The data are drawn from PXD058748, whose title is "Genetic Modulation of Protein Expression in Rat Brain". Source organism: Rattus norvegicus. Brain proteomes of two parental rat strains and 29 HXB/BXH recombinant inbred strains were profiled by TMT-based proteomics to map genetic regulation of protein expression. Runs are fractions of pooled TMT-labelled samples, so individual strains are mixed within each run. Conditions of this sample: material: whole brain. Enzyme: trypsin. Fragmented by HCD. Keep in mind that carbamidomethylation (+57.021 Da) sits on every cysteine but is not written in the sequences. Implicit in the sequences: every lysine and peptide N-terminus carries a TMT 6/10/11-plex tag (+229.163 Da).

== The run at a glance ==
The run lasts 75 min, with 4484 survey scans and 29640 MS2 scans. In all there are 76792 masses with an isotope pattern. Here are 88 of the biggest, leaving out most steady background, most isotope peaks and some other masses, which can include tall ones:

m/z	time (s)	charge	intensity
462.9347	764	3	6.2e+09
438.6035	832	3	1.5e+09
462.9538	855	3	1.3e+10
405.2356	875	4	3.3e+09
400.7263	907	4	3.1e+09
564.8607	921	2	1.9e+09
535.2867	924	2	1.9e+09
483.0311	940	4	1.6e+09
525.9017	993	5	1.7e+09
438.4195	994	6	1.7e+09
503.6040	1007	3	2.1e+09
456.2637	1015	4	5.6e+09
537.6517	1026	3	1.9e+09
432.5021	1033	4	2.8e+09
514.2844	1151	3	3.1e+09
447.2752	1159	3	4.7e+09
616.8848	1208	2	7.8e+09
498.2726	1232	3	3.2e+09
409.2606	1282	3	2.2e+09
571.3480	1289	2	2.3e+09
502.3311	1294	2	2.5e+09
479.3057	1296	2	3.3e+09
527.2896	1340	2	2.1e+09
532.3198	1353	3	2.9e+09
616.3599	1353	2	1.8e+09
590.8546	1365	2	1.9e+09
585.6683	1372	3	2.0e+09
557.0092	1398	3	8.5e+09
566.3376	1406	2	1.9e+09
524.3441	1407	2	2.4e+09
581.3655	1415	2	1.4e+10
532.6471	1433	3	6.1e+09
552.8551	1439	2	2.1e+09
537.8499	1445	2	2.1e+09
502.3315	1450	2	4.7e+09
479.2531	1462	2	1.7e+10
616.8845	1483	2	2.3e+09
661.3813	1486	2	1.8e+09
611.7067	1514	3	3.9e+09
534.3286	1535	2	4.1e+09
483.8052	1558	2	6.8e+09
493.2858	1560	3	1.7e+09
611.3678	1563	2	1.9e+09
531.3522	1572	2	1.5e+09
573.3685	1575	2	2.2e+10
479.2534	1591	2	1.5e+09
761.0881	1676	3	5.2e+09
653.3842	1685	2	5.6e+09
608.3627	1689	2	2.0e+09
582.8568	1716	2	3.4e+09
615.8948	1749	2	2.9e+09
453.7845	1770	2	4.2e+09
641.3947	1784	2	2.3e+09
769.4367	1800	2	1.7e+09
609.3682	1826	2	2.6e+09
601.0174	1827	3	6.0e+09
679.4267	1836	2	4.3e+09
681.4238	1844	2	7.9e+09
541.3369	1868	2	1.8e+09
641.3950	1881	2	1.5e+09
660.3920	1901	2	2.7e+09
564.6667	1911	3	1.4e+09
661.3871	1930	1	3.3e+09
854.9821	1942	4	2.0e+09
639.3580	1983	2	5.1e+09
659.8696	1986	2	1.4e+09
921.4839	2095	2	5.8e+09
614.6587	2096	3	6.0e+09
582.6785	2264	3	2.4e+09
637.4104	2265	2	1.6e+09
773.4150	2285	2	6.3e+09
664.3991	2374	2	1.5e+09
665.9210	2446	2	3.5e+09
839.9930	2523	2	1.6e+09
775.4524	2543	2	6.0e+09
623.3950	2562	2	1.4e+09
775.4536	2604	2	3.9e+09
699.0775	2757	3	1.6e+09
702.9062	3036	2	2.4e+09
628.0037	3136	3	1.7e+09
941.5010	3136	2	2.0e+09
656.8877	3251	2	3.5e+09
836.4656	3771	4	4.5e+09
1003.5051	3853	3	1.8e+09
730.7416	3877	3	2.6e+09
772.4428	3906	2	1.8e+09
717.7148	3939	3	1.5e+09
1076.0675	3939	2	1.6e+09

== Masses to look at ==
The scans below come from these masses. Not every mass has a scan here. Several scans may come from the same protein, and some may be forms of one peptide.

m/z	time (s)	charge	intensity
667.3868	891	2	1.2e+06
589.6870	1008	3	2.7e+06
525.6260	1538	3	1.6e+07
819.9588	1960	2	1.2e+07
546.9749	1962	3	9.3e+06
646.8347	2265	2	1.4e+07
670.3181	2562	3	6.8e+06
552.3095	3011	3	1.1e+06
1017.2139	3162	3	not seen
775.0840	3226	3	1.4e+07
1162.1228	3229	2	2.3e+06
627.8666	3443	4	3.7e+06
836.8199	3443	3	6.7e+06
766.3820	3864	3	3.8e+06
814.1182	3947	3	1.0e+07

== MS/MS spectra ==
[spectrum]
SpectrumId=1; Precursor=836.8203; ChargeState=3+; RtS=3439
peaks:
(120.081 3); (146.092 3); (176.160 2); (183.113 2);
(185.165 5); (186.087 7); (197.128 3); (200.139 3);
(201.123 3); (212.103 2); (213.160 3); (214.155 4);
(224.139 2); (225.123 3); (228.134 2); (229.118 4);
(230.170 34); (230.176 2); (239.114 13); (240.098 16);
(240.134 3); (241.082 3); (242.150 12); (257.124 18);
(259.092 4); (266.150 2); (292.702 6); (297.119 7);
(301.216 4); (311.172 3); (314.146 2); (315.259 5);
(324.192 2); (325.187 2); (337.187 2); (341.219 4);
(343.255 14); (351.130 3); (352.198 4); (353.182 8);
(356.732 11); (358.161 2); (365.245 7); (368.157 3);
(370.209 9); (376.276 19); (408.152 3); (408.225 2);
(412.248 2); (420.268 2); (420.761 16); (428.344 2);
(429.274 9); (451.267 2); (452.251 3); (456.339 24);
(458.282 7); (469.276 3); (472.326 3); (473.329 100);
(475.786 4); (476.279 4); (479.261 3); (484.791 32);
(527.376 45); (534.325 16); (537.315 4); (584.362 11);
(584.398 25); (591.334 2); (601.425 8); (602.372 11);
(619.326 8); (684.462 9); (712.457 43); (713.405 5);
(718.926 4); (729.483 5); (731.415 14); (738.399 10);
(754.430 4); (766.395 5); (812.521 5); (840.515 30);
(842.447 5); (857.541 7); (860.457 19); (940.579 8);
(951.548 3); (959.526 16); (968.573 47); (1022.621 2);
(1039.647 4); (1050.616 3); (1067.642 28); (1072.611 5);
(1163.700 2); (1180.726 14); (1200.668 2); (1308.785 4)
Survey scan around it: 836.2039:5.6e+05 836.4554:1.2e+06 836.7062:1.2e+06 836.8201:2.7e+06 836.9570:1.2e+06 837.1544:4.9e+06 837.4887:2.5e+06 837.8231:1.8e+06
Explained peaks:
mz,ion
185.165,internal VL-CO
186.087,internal GQ
200.139,internal QV-CO
201.123,internal VE-CO
213.160,internal VL
214.155,internal LQ-CO
228.134,internal QV
229.118,internal VE
230.170,tag ion
241.082,internal EE-H2O
242.150,internal LQ
257.124,internal QQ
259.092,internal EE
314.146,internal GQQ
315.259,a1
341.219,internal QVL
343.255,b1
358.161,internal VEE
370.209,internal LQQ
376.276,y1
428.344,a2
456.339,b2
469.276,internal QQVL
473.329,y2
527.376,b3
584.362,y3-H2O
584.398,b4
602.372,y3
684.462,a5
712.457,b5
713.405,y4-H2O
731.415,y4
812.521,a6
840.515,b6
842.447,y5-H2O
860.457,y5
940.579,a7
951.548,b7-NH3
959.526,y6
968.573,b7
1039.647,a8
1050.616,b8-NH3
1067.642,b8
1072.611,y7
1163.700,b9-NH3
1180.726,b9
1200.668,y8
1308.785,b10
Suggested sequence: LLAGQQQVLQQLVEEEPK
ID confidence: 99%

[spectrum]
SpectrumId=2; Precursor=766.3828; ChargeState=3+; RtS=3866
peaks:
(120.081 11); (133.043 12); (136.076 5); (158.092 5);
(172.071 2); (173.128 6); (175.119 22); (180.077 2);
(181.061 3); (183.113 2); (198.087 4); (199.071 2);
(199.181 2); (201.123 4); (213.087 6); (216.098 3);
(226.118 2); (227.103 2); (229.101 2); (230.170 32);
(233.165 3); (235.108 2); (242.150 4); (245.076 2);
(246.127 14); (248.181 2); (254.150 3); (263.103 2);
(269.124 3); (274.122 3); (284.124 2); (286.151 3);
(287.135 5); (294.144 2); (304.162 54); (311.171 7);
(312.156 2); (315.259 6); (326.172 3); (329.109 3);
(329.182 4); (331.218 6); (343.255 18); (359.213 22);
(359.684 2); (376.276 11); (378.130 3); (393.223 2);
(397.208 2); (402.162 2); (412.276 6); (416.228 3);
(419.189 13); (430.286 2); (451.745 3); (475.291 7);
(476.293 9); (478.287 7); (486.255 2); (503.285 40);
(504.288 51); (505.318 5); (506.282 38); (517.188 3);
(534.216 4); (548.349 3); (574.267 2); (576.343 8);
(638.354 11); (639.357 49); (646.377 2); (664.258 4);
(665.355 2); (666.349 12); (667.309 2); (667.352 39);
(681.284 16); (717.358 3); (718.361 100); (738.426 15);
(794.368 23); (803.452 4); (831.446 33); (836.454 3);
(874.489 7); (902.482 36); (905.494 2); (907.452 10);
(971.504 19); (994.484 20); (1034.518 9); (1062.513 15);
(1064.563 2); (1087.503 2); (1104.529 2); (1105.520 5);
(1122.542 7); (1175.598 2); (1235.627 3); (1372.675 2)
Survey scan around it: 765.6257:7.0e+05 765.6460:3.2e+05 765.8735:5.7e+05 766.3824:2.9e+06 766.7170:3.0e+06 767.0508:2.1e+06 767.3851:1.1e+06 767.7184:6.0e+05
Explained peaks:
mz,ion
120.081,immonium F
133.043,immonium C(cam)
158.092,y1-NH3
173.128,internal SI-CO
175.119,y1
183.113,internal SI-H2O
198.087,internal QS-H2O
201.123,internal SI
213.087,internal PD
216.098,internal QS
230.170,tag ion
235.108,internal FD-CO
242.150,internal LQ
245.076,internal DE
246.127,internal CL-CO
263.103,internal FD
274.122,internal CL
286.151,y2-H2O
287.135,y2-NH3
304.162,y2
311.171,internal LQS-H2O
326.172,internal PDL
329.182,internal LQS
331.218,a1
359.213,b1
378.130,internal FDD
397.208,internal PDLA
402.162,y3-NH3
419.189,y3
478.287,a2
506.282,b2
517.188,y4-NH3
534.216,y4
664.258,y5-NH3
681.284,y5
718.361,b4
794.368,y6
803.452,a5
831.446,b5
874.489,a6
902.482,b6
907.452,y7
994.484,y8
1034.518,a7
1062.513,b7
1104.529,y9-H2O
1105.520,y9-NH3
1122.542,y9
1175.598,b8
1235.627,y10
1372.675,b10-H2O
Suggested sequence: EFPDLACLQSIIFDDER
ID confidence: 99%

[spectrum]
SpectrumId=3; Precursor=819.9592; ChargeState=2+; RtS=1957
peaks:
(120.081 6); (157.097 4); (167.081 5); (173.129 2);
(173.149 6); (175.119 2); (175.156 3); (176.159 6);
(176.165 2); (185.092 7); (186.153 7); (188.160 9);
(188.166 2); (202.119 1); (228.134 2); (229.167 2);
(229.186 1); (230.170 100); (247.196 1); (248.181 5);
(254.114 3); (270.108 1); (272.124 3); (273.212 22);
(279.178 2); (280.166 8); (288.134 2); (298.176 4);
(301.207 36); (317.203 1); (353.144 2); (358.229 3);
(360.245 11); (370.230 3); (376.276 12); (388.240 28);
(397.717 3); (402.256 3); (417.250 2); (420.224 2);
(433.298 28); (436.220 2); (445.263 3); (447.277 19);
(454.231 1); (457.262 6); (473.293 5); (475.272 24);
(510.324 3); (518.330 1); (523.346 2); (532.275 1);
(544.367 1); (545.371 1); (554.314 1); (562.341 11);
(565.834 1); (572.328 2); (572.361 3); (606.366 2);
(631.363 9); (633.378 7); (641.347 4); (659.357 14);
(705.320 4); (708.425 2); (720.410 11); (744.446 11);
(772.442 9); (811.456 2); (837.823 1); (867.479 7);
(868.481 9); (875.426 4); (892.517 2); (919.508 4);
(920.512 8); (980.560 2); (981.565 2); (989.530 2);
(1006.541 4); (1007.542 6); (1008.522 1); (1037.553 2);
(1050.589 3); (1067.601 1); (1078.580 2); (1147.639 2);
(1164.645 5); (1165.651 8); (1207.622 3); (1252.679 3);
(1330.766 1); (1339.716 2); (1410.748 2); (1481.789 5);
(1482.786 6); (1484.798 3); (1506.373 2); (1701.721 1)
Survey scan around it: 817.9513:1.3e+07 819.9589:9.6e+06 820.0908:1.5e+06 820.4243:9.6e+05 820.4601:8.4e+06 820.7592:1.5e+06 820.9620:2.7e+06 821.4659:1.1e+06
Explained peaks:
mz,ion
120.081,immonium F
157.097,internal SP-CO
167.081,internal SP-H2O
185.092,internal SP
230.170,tag ion
254.114,internal SSP-H2O
272.124,internal SSP
273.212,a1
280.166,internal PSL-H2O
298.176,internal PSL
301.207,b1
360.245,a2
370.230,b2-H2O
376.276,y1
388.240,b2
433.298,y2
447.277,a3
457.262,b3-H2O
475.272,b3
532.275,internal PSLFS
554.314,b4-H2O
562.341,y3
572.328,b4
631.363,a5
633.378,y4
641.347,b5-H2O
659.357,b5
720.410,y5
744.446,a6
772.442,b6
867.479,y6
919.508,b7
980.560,y7
981.565,y7 isotope
1006.541,b8
1067.601,y8
1164.645,y9
Suggested sequence: ASSPSLFSAEGK
ID confidence: 99%

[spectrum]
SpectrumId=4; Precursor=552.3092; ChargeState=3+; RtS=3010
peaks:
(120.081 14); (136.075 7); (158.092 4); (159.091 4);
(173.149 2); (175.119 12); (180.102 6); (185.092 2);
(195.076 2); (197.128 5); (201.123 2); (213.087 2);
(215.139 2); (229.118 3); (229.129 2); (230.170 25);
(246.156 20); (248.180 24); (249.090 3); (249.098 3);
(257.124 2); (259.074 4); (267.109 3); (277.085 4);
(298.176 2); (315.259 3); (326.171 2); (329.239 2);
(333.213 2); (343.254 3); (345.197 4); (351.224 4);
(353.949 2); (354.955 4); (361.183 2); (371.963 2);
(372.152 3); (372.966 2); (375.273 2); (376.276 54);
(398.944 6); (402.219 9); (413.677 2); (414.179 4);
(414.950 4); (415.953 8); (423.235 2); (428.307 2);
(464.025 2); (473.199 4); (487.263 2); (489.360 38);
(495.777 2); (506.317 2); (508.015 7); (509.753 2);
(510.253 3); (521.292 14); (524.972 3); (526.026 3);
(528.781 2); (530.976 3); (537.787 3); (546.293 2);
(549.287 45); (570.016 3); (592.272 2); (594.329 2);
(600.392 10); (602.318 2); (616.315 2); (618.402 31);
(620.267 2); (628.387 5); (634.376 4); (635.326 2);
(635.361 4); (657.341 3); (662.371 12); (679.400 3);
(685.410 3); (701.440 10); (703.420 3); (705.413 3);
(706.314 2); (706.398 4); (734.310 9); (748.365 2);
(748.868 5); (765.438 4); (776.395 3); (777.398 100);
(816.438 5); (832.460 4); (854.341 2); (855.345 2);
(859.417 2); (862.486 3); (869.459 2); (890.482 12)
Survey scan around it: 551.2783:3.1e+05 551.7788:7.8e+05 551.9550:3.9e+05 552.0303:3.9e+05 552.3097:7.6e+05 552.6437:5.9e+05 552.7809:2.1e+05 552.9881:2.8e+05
Explained peaks:
mz,ion
120.081,immonium F
201.123,internal ID-CO
229.118,internal ID
230.170,tag ion
249.090,internal M[+15.9949]E-CO
259.074,internal M[+15.9949]E-H2O
277.085,internal M[+15.9949]E
345.197,b1
376.276,y1
402.219,b2
489.360,y2
521.292,a3
530.976,precursor-CH4SO+++
549.287,b3
600.392,y3-H2O
618.402,y3
634.376,a4
662.371,b4
701.440,y4-CH4SO
765.438,y4
777.398,b5
862.486,a6
890.482,b6
Suggested sequence: DGFIDLM[+15.9949]ELK
ID confidence: 99%

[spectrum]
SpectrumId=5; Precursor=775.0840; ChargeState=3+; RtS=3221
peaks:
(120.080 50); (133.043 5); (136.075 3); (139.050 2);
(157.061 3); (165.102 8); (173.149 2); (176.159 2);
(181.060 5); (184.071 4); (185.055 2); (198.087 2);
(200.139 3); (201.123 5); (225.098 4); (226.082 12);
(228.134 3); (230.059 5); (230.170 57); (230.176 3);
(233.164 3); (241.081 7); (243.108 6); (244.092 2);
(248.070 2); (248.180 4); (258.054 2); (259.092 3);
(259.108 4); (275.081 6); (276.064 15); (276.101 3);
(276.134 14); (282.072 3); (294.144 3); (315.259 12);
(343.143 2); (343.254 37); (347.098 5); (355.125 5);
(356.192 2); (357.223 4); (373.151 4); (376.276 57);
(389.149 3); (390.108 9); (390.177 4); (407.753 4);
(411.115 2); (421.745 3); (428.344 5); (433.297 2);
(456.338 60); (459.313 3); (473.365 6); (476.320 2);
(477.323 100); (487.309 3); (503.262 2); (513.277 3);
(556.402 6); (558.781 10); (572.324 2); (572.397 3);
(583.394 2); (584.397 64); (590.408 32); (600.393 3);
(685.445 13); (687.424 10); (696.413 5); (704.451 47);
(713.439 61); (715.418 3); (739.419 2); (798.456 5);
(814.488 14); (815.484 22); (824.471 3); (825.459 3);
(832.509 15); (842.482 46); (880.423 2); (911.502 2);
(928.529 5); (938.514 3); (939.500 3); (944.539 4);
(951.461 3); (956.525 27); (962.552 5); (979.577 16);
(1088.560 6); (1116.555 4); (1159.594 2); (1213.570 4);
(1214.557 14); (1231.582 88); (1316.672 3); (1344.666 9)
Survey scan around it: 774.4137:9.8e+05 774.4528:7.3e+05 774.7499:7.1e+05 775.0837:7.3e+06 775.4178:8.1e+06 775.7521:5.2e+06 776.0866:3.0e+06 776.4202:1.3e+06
Explained peaks:
mz,ion
120.080,immonium F
133.043,immonium C(cam)
200.139,internal NL-CO
226.082,internal EN-H2O
228.134,internal NL
230.170,tag ion
241.081,internal EE-H2O
243.108,internal QN
244.092,internal EN
248.070,internal CD-CO
259.092,internal EE
275.081,internal NC
276.064,internal CD
276.134,internal FQ
315.259,a1
343.254,b1
356.192,internal QNL
376.276,y1
389.149,internal CDI
390.108,internal NCD
390.177,internal FQN
407.753,y5-H2O++
428.344,a2
456.338,b2
459.313,y2-H2O
477.323,y2
503.262,internal IFQN
556.402,a3
572.397,y3-H2O
584.397,b3
590.408,y3
685.445,a4
687.424,y4-NH3
696.413,b4-NH3
704.451,y4
713.439,b4
814.488,a5
815.484,y5-NH3
824.471,b5-H2O
825.459,b5-NH3
832.509,y5
842.482,b5
928.529,a6
938.514,b6-H2O
939.500,b6-NH3
956.525,b6
962.552,y6-NH3
979.577,y6
1088.560,a7
1116.555,b7
1213.570,b8-H2O
1214.557,b8-NH3
1231.582,b8
1316.672,a9
1344.666,b9
Suggested sequence: LLQEENCDIFQNLTK
ID confidence: 99%

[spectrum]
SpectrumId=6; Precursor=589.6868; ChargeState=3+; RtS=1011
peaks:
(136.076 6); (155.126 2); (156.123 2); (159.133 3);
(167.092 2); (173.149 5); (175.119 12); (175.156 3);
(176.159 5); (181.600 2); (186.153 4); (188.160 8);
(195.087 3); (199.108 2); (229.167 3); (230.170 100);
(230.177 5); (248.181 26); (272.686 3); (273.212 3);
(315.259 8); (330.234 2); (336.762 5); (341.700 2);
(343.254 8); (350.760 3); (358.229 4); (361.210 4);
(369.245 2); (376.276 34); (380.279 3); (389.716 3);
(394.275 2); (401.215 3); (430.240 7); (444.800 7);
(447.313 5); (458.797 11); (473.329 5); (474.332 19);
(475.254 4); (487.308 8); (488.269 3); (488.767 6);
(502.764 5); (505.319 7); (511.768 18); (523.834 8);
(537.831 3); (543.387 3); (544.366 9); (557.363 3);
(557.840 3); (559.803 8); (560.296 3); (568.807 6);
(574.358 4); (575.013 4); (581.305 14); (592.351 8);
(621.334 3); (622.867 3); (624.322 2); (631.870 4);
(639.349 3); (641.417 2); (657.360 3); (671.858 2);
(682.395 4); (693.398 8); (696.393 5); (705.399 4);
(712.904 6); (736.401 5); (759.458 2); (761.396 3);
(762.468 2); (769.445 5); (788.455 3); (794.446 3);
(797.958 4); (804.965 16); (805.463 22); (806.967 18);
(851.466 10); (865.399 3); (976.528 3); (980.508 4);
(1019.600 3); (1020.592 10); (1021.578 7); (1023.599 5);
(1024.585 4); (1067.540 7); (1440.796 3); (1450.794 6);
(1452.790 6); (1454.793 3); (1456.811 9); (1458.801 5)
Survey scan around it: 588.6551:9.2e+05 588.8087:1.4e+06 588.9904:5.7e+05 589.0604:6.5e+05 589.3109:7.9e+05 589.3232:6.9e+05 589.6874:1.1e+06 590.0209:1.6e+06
Explained peaks:
mz,ion
230.170,tag ion
315.259,a1
343.254,b1
350.760,b2++
376.276,y1
394.275,b3++
458.797,b4++
487.308,b5++
505.319,y2
537.831,b6++
592.351,y3
622.867,b8-H2O++
631.870,b8++
693.398,y4
696.393,b9++
712.904,y9++
794.446,y5
851.466,y6
980.508,y7
1067.540,y8
Suggested sequence: LKSEGTTSEK
ID confidence: 99%

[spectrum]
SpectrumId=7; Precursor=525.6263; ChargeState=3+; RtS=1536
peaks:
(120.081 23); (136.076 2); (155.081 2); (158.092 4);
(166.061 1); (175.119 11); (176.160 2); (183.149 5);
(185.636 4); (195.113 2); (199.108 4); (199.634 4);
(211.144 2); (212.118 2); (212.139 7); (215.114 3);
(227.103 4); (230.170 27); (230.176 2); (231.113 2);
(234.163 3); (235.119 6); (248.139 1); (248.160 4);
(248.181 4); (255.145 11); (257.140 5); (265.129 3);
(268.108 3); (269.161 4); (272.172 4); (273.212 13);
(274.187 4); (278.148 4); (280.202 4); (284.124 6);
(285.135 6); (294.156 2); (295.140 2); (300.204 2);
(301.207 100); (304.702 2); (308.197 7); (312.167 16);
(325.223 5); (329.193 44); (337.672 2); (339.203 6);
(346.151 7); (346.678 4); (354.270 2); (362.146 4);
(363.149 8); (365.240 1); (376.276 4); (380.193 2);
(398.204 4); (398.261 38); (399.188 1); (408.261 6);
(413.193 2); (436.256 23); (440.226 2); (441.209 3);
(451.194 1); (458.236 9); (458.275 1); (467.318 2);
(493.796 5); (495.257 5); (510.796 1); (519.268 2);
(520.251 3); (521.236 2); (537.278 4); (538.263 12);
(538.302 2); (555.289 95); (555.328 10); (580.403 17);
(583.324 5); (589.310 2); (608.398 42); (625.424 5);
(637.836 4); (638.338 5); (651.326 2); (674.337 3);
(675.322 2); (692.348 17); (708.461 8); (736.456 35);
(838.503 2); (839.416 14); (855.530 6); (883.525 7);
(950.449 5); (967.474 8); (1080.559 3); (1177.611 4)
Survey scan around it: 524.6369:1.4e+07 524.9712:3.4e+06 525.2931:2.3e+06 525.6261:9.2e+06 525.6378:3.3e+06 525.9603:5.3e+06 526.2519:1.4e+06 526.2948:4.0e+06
Explained peaks:
mz,ion
120.081,immonium F
155.081,internal GP
158.092,y1-NH3
175.119,y1
183.149,internal PL-CO
195.113,internal PP
199.108,internal PE-CO
211.144,internal PL
227.103,internal PE
230.170,tag ion
235.119,internal HP
255.145,y2-NH3
257.140,internal FH-CO
272.172,y2
273.212,a1
278.148,y5++
284.124,internal PEG
285.135,internal FH
301.207,b1
308.197,internal PPL
312.167,y3-NH3
329.193,y3
337.672,y6-H2O++
339.203,internal PLQ
346.678,y6++
398.261,b2
413.193,internal QFH
436.256,internal PPLQ
440.226,y4-H2O
441.209,y4-NH3
458.236,y4
467.318,a3
510.796,b7++
537.278,y5-H2O
538.263,y5-NH3
555.289,y5
580.403,a4
583.324,internal PPLQF
589.310,y10++
608.398,b4
637.836,y11++
638.338,y11++ isotope
674.337,y6-H2O
675.322,y6-NH3
692.348,y6
708.461,a5
736.456,b5
839.416,y7
855.530,a6
883.525,b6
950.449,y8-NH3
967.474,y8
1080.559,y9
1177.611,y10
Suggested sequence: APPLQFHPEGPR
ID confidence: 99%

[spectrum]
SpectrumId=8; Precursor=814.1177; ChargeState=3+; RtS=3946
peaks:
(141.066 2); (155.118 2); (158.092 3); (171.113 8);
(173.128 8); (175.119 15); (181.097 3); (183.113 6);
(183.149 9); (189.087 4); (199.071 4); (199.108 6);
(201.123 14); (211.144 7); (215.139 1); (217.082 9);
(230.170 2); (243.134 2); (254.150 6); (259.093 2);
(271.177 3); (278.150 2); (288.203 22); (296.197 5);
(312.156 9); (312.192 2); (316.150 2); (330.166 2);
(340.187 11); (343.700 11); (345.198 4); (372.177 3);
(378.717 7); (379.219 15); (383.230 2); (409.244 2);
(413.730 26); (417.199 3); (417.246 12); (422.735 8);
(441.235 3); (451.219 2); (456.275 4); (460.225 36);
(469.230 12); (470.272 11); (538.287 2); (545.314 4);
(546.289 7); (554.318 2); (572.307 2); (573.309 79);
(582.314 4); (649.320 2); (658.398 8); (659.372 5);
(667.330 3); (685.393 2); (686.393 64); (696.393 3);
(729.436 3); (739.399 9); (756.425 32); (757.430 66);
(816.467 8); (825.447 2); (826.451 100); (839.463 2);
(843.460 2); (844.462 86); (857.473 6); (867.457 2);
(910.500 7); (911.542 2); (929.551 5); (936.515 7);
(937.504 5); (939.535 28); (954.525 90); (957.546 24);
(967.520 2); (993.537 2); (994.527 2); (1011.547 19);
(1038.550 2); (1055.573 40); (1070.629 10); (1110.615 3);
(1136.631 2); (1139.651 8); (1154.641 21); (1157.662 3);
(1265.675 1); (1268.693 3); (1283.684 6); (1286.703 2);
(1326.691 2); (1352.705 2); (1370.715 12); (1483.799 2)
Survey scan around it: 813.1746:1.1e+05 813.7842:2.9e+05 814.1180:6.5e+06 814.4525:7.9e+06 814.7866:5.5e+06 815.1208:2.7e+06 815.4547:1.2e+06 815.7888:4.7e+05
Explained peaks:
mz,ion
158.092,y1-NH3
171.113,internal TP-CO
173.128,internal SI-CO
175.119,y1
181.097,internal TP-H2O
183.113,internal SI-H2O
183.149,internal PL-CO
189.087,internal SE-CO
199.071,internal SE-H2O
199.108,internal TP
201.123,internal SI
211.144,internal PL
215.139,internal LE-CO
217.082,internal SE
230.170,tag ion
243.134,internal LE
259.093,internal EE
271.177,y2-NH3
288.203,y2
312.156,internal LSE-H2O
312.192,internal TPL
316.150,internal SEV
330.166,internal LSE
340.187,internal PLE
345.198,b1
372.177,internal LEE
378.717,y6++
409.244,internal PTPL
417.199,internal SEVT
417.246,y3
441.235,internal TPLE
460.225,b2
469.230,internal PLEE
538.287,internal PTPLE
545.314,a3
546.289,y4
573.309,b3
582.314,internal PLEEL
658.398,a4
659.372,y5
667.330,internal PTPLEE
686.393,b4
729.436,a5
739.399,y6-NH3
756.425,y6
757.430,b5
816.467,a6
826.451,b6-H2O
839.463,y7-H2O
844.462,b6
857.473,y7
929.551,a7
936.515,y8-H2O
937.504,y8-NH3
939.535,b7-H2O
954.525,y8
957.546,b7
1038.550,y9-NH3
1055.573,y9
1070.629,b8
1136.631,y10-H2O
1139.651,b9-H2O
1154.641,y10
1157.662,b9
1265.675,y11-H2O
1268.693,b10-H2O
1283.684,y11
1286.703,b10
1352.705,y12-H2O
1370.715,y12
1483.799,y13
Suggested sequence: DDLIASILSEVTPTPLEELR
ID confidence: 99%

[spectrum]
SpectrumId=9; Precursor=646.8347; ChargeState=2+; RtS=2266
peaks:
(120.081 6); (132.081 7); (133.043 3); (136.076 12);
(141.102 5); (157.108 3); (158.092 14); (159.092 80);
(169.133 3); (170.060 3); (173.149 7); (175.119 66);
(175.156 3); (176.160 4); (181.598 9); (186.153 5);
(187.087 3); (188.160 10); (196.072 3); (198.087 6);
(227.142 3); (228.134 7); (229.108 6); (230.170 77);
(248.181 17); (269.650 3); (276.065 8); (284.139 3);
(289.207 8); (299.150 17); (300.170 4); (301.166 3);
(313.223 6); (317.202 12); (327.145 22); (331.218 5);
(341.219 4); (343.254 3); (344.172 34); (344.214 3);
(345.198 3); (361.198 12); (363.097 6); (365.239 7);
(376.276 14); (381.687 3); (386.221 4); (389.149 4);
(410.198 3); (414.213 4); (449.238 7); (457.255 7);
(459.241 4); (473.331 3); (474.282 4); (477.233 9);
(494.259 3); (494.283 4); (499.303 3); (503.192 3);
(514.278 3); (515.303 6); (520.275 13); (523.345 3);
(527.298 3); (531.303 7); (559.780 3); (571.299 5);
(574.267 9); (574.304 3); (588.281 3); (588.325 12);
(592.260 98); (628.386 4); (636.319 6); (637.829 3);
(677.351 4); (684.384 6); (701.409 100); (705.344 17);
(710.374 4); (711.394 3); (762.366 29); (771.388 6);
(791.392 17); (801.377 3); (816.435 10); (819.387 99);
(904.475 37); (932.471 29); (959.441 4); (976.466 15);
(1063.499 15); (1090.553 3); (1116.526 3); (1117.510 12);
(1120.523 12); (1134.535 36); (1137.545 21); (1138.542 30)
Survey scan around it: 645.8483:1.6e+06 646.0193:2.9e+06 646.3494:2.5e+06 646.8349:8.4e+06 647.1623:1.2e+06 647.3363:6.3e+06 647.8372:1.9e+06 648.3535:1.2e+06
Explained peaks:
mz,ion
133.043,immonium C(cam)
157.108,y1-H2O
158.092,y1-NH3
159.092,immonium W
175.119,y1
228.134,internal LGG
230.170,tag ion
276.065,internal CD
289.207,a1
300.170,internal LW
317.202,b1
341.219,internal LGGL
344.172,y2-NH3
361.198,y2
389.149,internal CDL
414.213,internal GGLW
449.238,a2
457.255,y3-NH3
474.282,y3
477.233,b2
514.278,y4-NH3
531.303,y4
571.299,y5-NH3
588.325,y5
592.260,b3
637.829,precursor-H2O++
677.351,a4
684.384,y6-NH3
701.409,y6
705.344,b4
762.366,b5
791.392,a6
801.377,b6-H2O
816.435,y7
819.387,b6
904.475,a7
932.471,b7
959.441,y8-NH3
976.466,y8
Suggested sequence: SCDLGGLWR
ID confidence: 99%

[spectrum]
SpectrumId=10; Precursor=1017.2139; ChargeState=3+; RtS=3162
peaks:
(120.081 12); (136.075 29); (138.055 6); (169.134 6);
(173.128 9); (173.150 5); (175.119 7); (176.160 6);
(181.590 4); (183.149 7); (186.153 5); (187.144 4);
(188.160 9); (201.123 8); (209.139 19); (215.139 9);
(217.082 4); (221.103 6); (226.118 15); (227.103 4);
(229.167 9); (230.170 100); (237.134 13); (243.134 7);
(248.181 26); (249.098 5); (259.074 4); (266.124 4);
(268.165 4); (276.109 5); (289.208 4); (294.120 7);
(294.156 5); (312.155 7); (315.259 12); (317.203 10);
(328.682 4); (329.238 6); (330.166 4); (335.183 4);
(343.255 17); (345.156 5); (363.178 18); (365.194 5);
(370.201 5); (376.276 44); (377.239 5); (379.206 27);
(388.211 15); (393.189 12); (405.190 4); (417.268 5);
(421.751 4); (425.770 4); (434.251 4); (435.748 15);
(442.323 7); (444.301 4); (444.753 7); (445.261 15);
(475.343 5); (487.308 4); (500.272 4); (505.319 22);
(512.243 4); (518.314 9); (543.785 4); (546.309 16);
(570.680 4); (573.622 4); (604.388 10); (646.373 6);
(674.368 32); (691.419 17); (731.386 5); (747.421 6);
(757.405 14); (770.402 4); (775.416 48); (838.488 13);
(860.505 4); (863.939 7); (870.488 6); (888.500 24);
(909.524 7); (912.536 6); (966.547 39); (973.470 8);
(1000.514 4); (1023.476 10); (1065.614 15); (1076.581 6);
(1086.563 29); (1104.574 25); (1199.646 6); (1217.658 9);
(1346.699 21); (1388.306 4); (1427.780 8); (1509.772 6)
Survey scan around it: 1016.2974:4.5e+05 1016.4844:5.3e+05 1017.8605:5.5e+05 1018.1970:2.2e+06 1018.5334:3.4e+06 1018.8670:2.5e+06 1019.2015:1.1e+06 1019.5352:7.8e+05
Explained peaks:
mz,ion
120.081,immonium F
136.075,immonium Y
173.128,internal SL-CO
187.144,internal TL-CO
201.123,internal SL
209.139,internal HV-CO
215.139,internal TL
217.082,internal ES
226.118,internal PQ
230.170,tag ion
237.134,internal HV
243.134,internal LE
266.124,internal QH
289.208,a1
294.156,internal HVG
312.155,internal LES-H2O
317.203,b1
330.166,internal LES
363.178,internal PQH
365.194,internal QHV
376.276,y1
417.268,a2
445.261,b2
487.308,y2-H2O
505.319,y2
518.314,a3
546.309,b3
604.388,y3
646.373,a4
674.368,b4
691.419,y4
747.421,a5
757.405,b5-H2O
775.416,b5
838.488,y5
860.505,a6
870.488,b6-H2O
888.500,b6
909.524,y6
966.547,y7
1000.514,b7-NH3
1065.614,y8
1076.581,a8
1086.563,b8-H2O
1104.574,b8
1199.646,b9-H2O
1217.658,b9
1346.699,b10
1427.780,y11
1509.772,b11
Suggested sequence: SQTQTLESLEYIPQHVGAFSVEK
ID confidence: 99%

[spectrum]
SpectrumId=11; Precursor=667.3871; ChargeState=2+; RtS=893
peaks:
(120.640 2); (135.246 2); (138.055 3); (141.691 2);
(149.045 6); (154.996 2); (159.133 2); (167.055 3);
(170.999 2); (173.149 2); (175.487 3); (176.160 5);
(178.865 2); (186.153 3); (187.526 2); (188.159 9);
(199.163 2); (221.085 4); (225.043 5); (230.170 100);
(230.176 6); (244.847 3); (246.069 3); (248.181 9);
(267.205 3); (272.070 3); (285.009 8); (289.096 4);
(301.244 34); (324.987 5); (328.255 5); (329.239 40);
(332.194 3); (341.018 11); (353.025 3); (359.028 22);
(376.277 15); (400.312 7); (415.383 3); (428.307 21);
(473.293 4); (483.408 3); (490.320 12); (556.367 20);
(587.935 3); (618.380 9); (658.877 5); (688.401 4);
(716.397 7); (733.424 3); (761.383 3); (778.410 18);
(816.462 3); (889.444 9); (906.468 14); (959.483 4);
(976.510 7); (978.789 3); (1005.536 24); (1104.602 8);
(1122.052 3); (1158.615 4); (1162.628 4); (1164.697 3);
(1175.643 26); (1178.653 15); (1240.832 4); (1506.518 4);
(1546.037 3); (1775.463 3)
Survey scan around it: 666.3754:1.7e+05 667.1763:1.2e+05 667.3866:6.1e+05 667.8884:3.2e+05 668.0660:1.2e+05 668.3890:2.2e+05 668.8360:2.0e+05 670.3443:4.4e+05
Explained peaks:
mz,ion
230.170,tag ion
289.096,internal QC
301.244,a1
329.239,b1
376.277,y1
400.312,a2
428.307,b2
473.293,y2-NH3
490.320,y2
556.367,b3
618.380,y3
658.877,precursor-NH3++
688.401,a4
716.397,b4
761.383,y4-NH3
778.410,y4
889.444,y5-NH3
906.468,y5
1005.536,y6
Suggested sequence: VVQCQNK
ID confidence: 99%

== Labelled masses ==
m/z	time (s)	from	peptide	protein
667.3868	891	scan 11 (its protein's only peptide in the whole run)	VVQCQNK	Saraf (rests on one peptide)
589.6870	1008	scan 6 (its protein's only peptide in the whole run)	LKSEGTTSEK	Mybbp1a (rests on one peptide)
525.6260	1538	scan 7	APPLQFHPEGPR	Aoc3
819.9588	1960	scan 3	ASSPSLFSAEGK	Sh3kbp1
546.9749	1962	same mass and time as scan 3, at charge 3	ASSPSLFSAEGK	Sh3kbp1
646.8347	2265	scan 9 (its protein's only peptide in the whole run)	SCDLGGLWR	Fmo1 (rests on one peptide)
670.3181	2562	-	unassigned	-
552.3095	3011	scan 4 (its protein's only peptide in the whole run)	DGFIDLM[+15.9949]ELK	Efhd2 (rests on one peptide)
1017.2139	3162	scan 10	SQTQTLESLEYIPQHVGAFSVEK	Als2
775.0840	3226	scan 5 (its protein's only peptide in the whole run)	LLQEENCDIFQNLTK	Pde4d (rests on one peptide)
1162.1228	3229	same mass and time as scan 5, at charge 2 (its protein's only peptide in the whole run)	LLQEENCDIFQNLTK	Pde4d (rests on one peptide)
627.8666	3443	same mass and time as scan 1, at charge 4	LLAGQQQVLQQLVEEEPK	Plcb3
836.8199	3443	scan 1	LLAGQQQVLQQLVEEEPK	Plcb3
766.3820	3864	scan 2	EFPDLACLQSIIFDDER	Ttc4
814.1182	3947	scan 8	DDLIASILSEVTPTPLEELR	Plcb3

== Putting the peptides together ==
- Scans 1 and 8: 2 peptides of 1-phosphatidylinositol 4,5-bisphosphate phosphodiesterase beta-3 (Plcb3, Q99JE6). These scans cover residues 938-957 and 1150-1167 of its 1234 residues.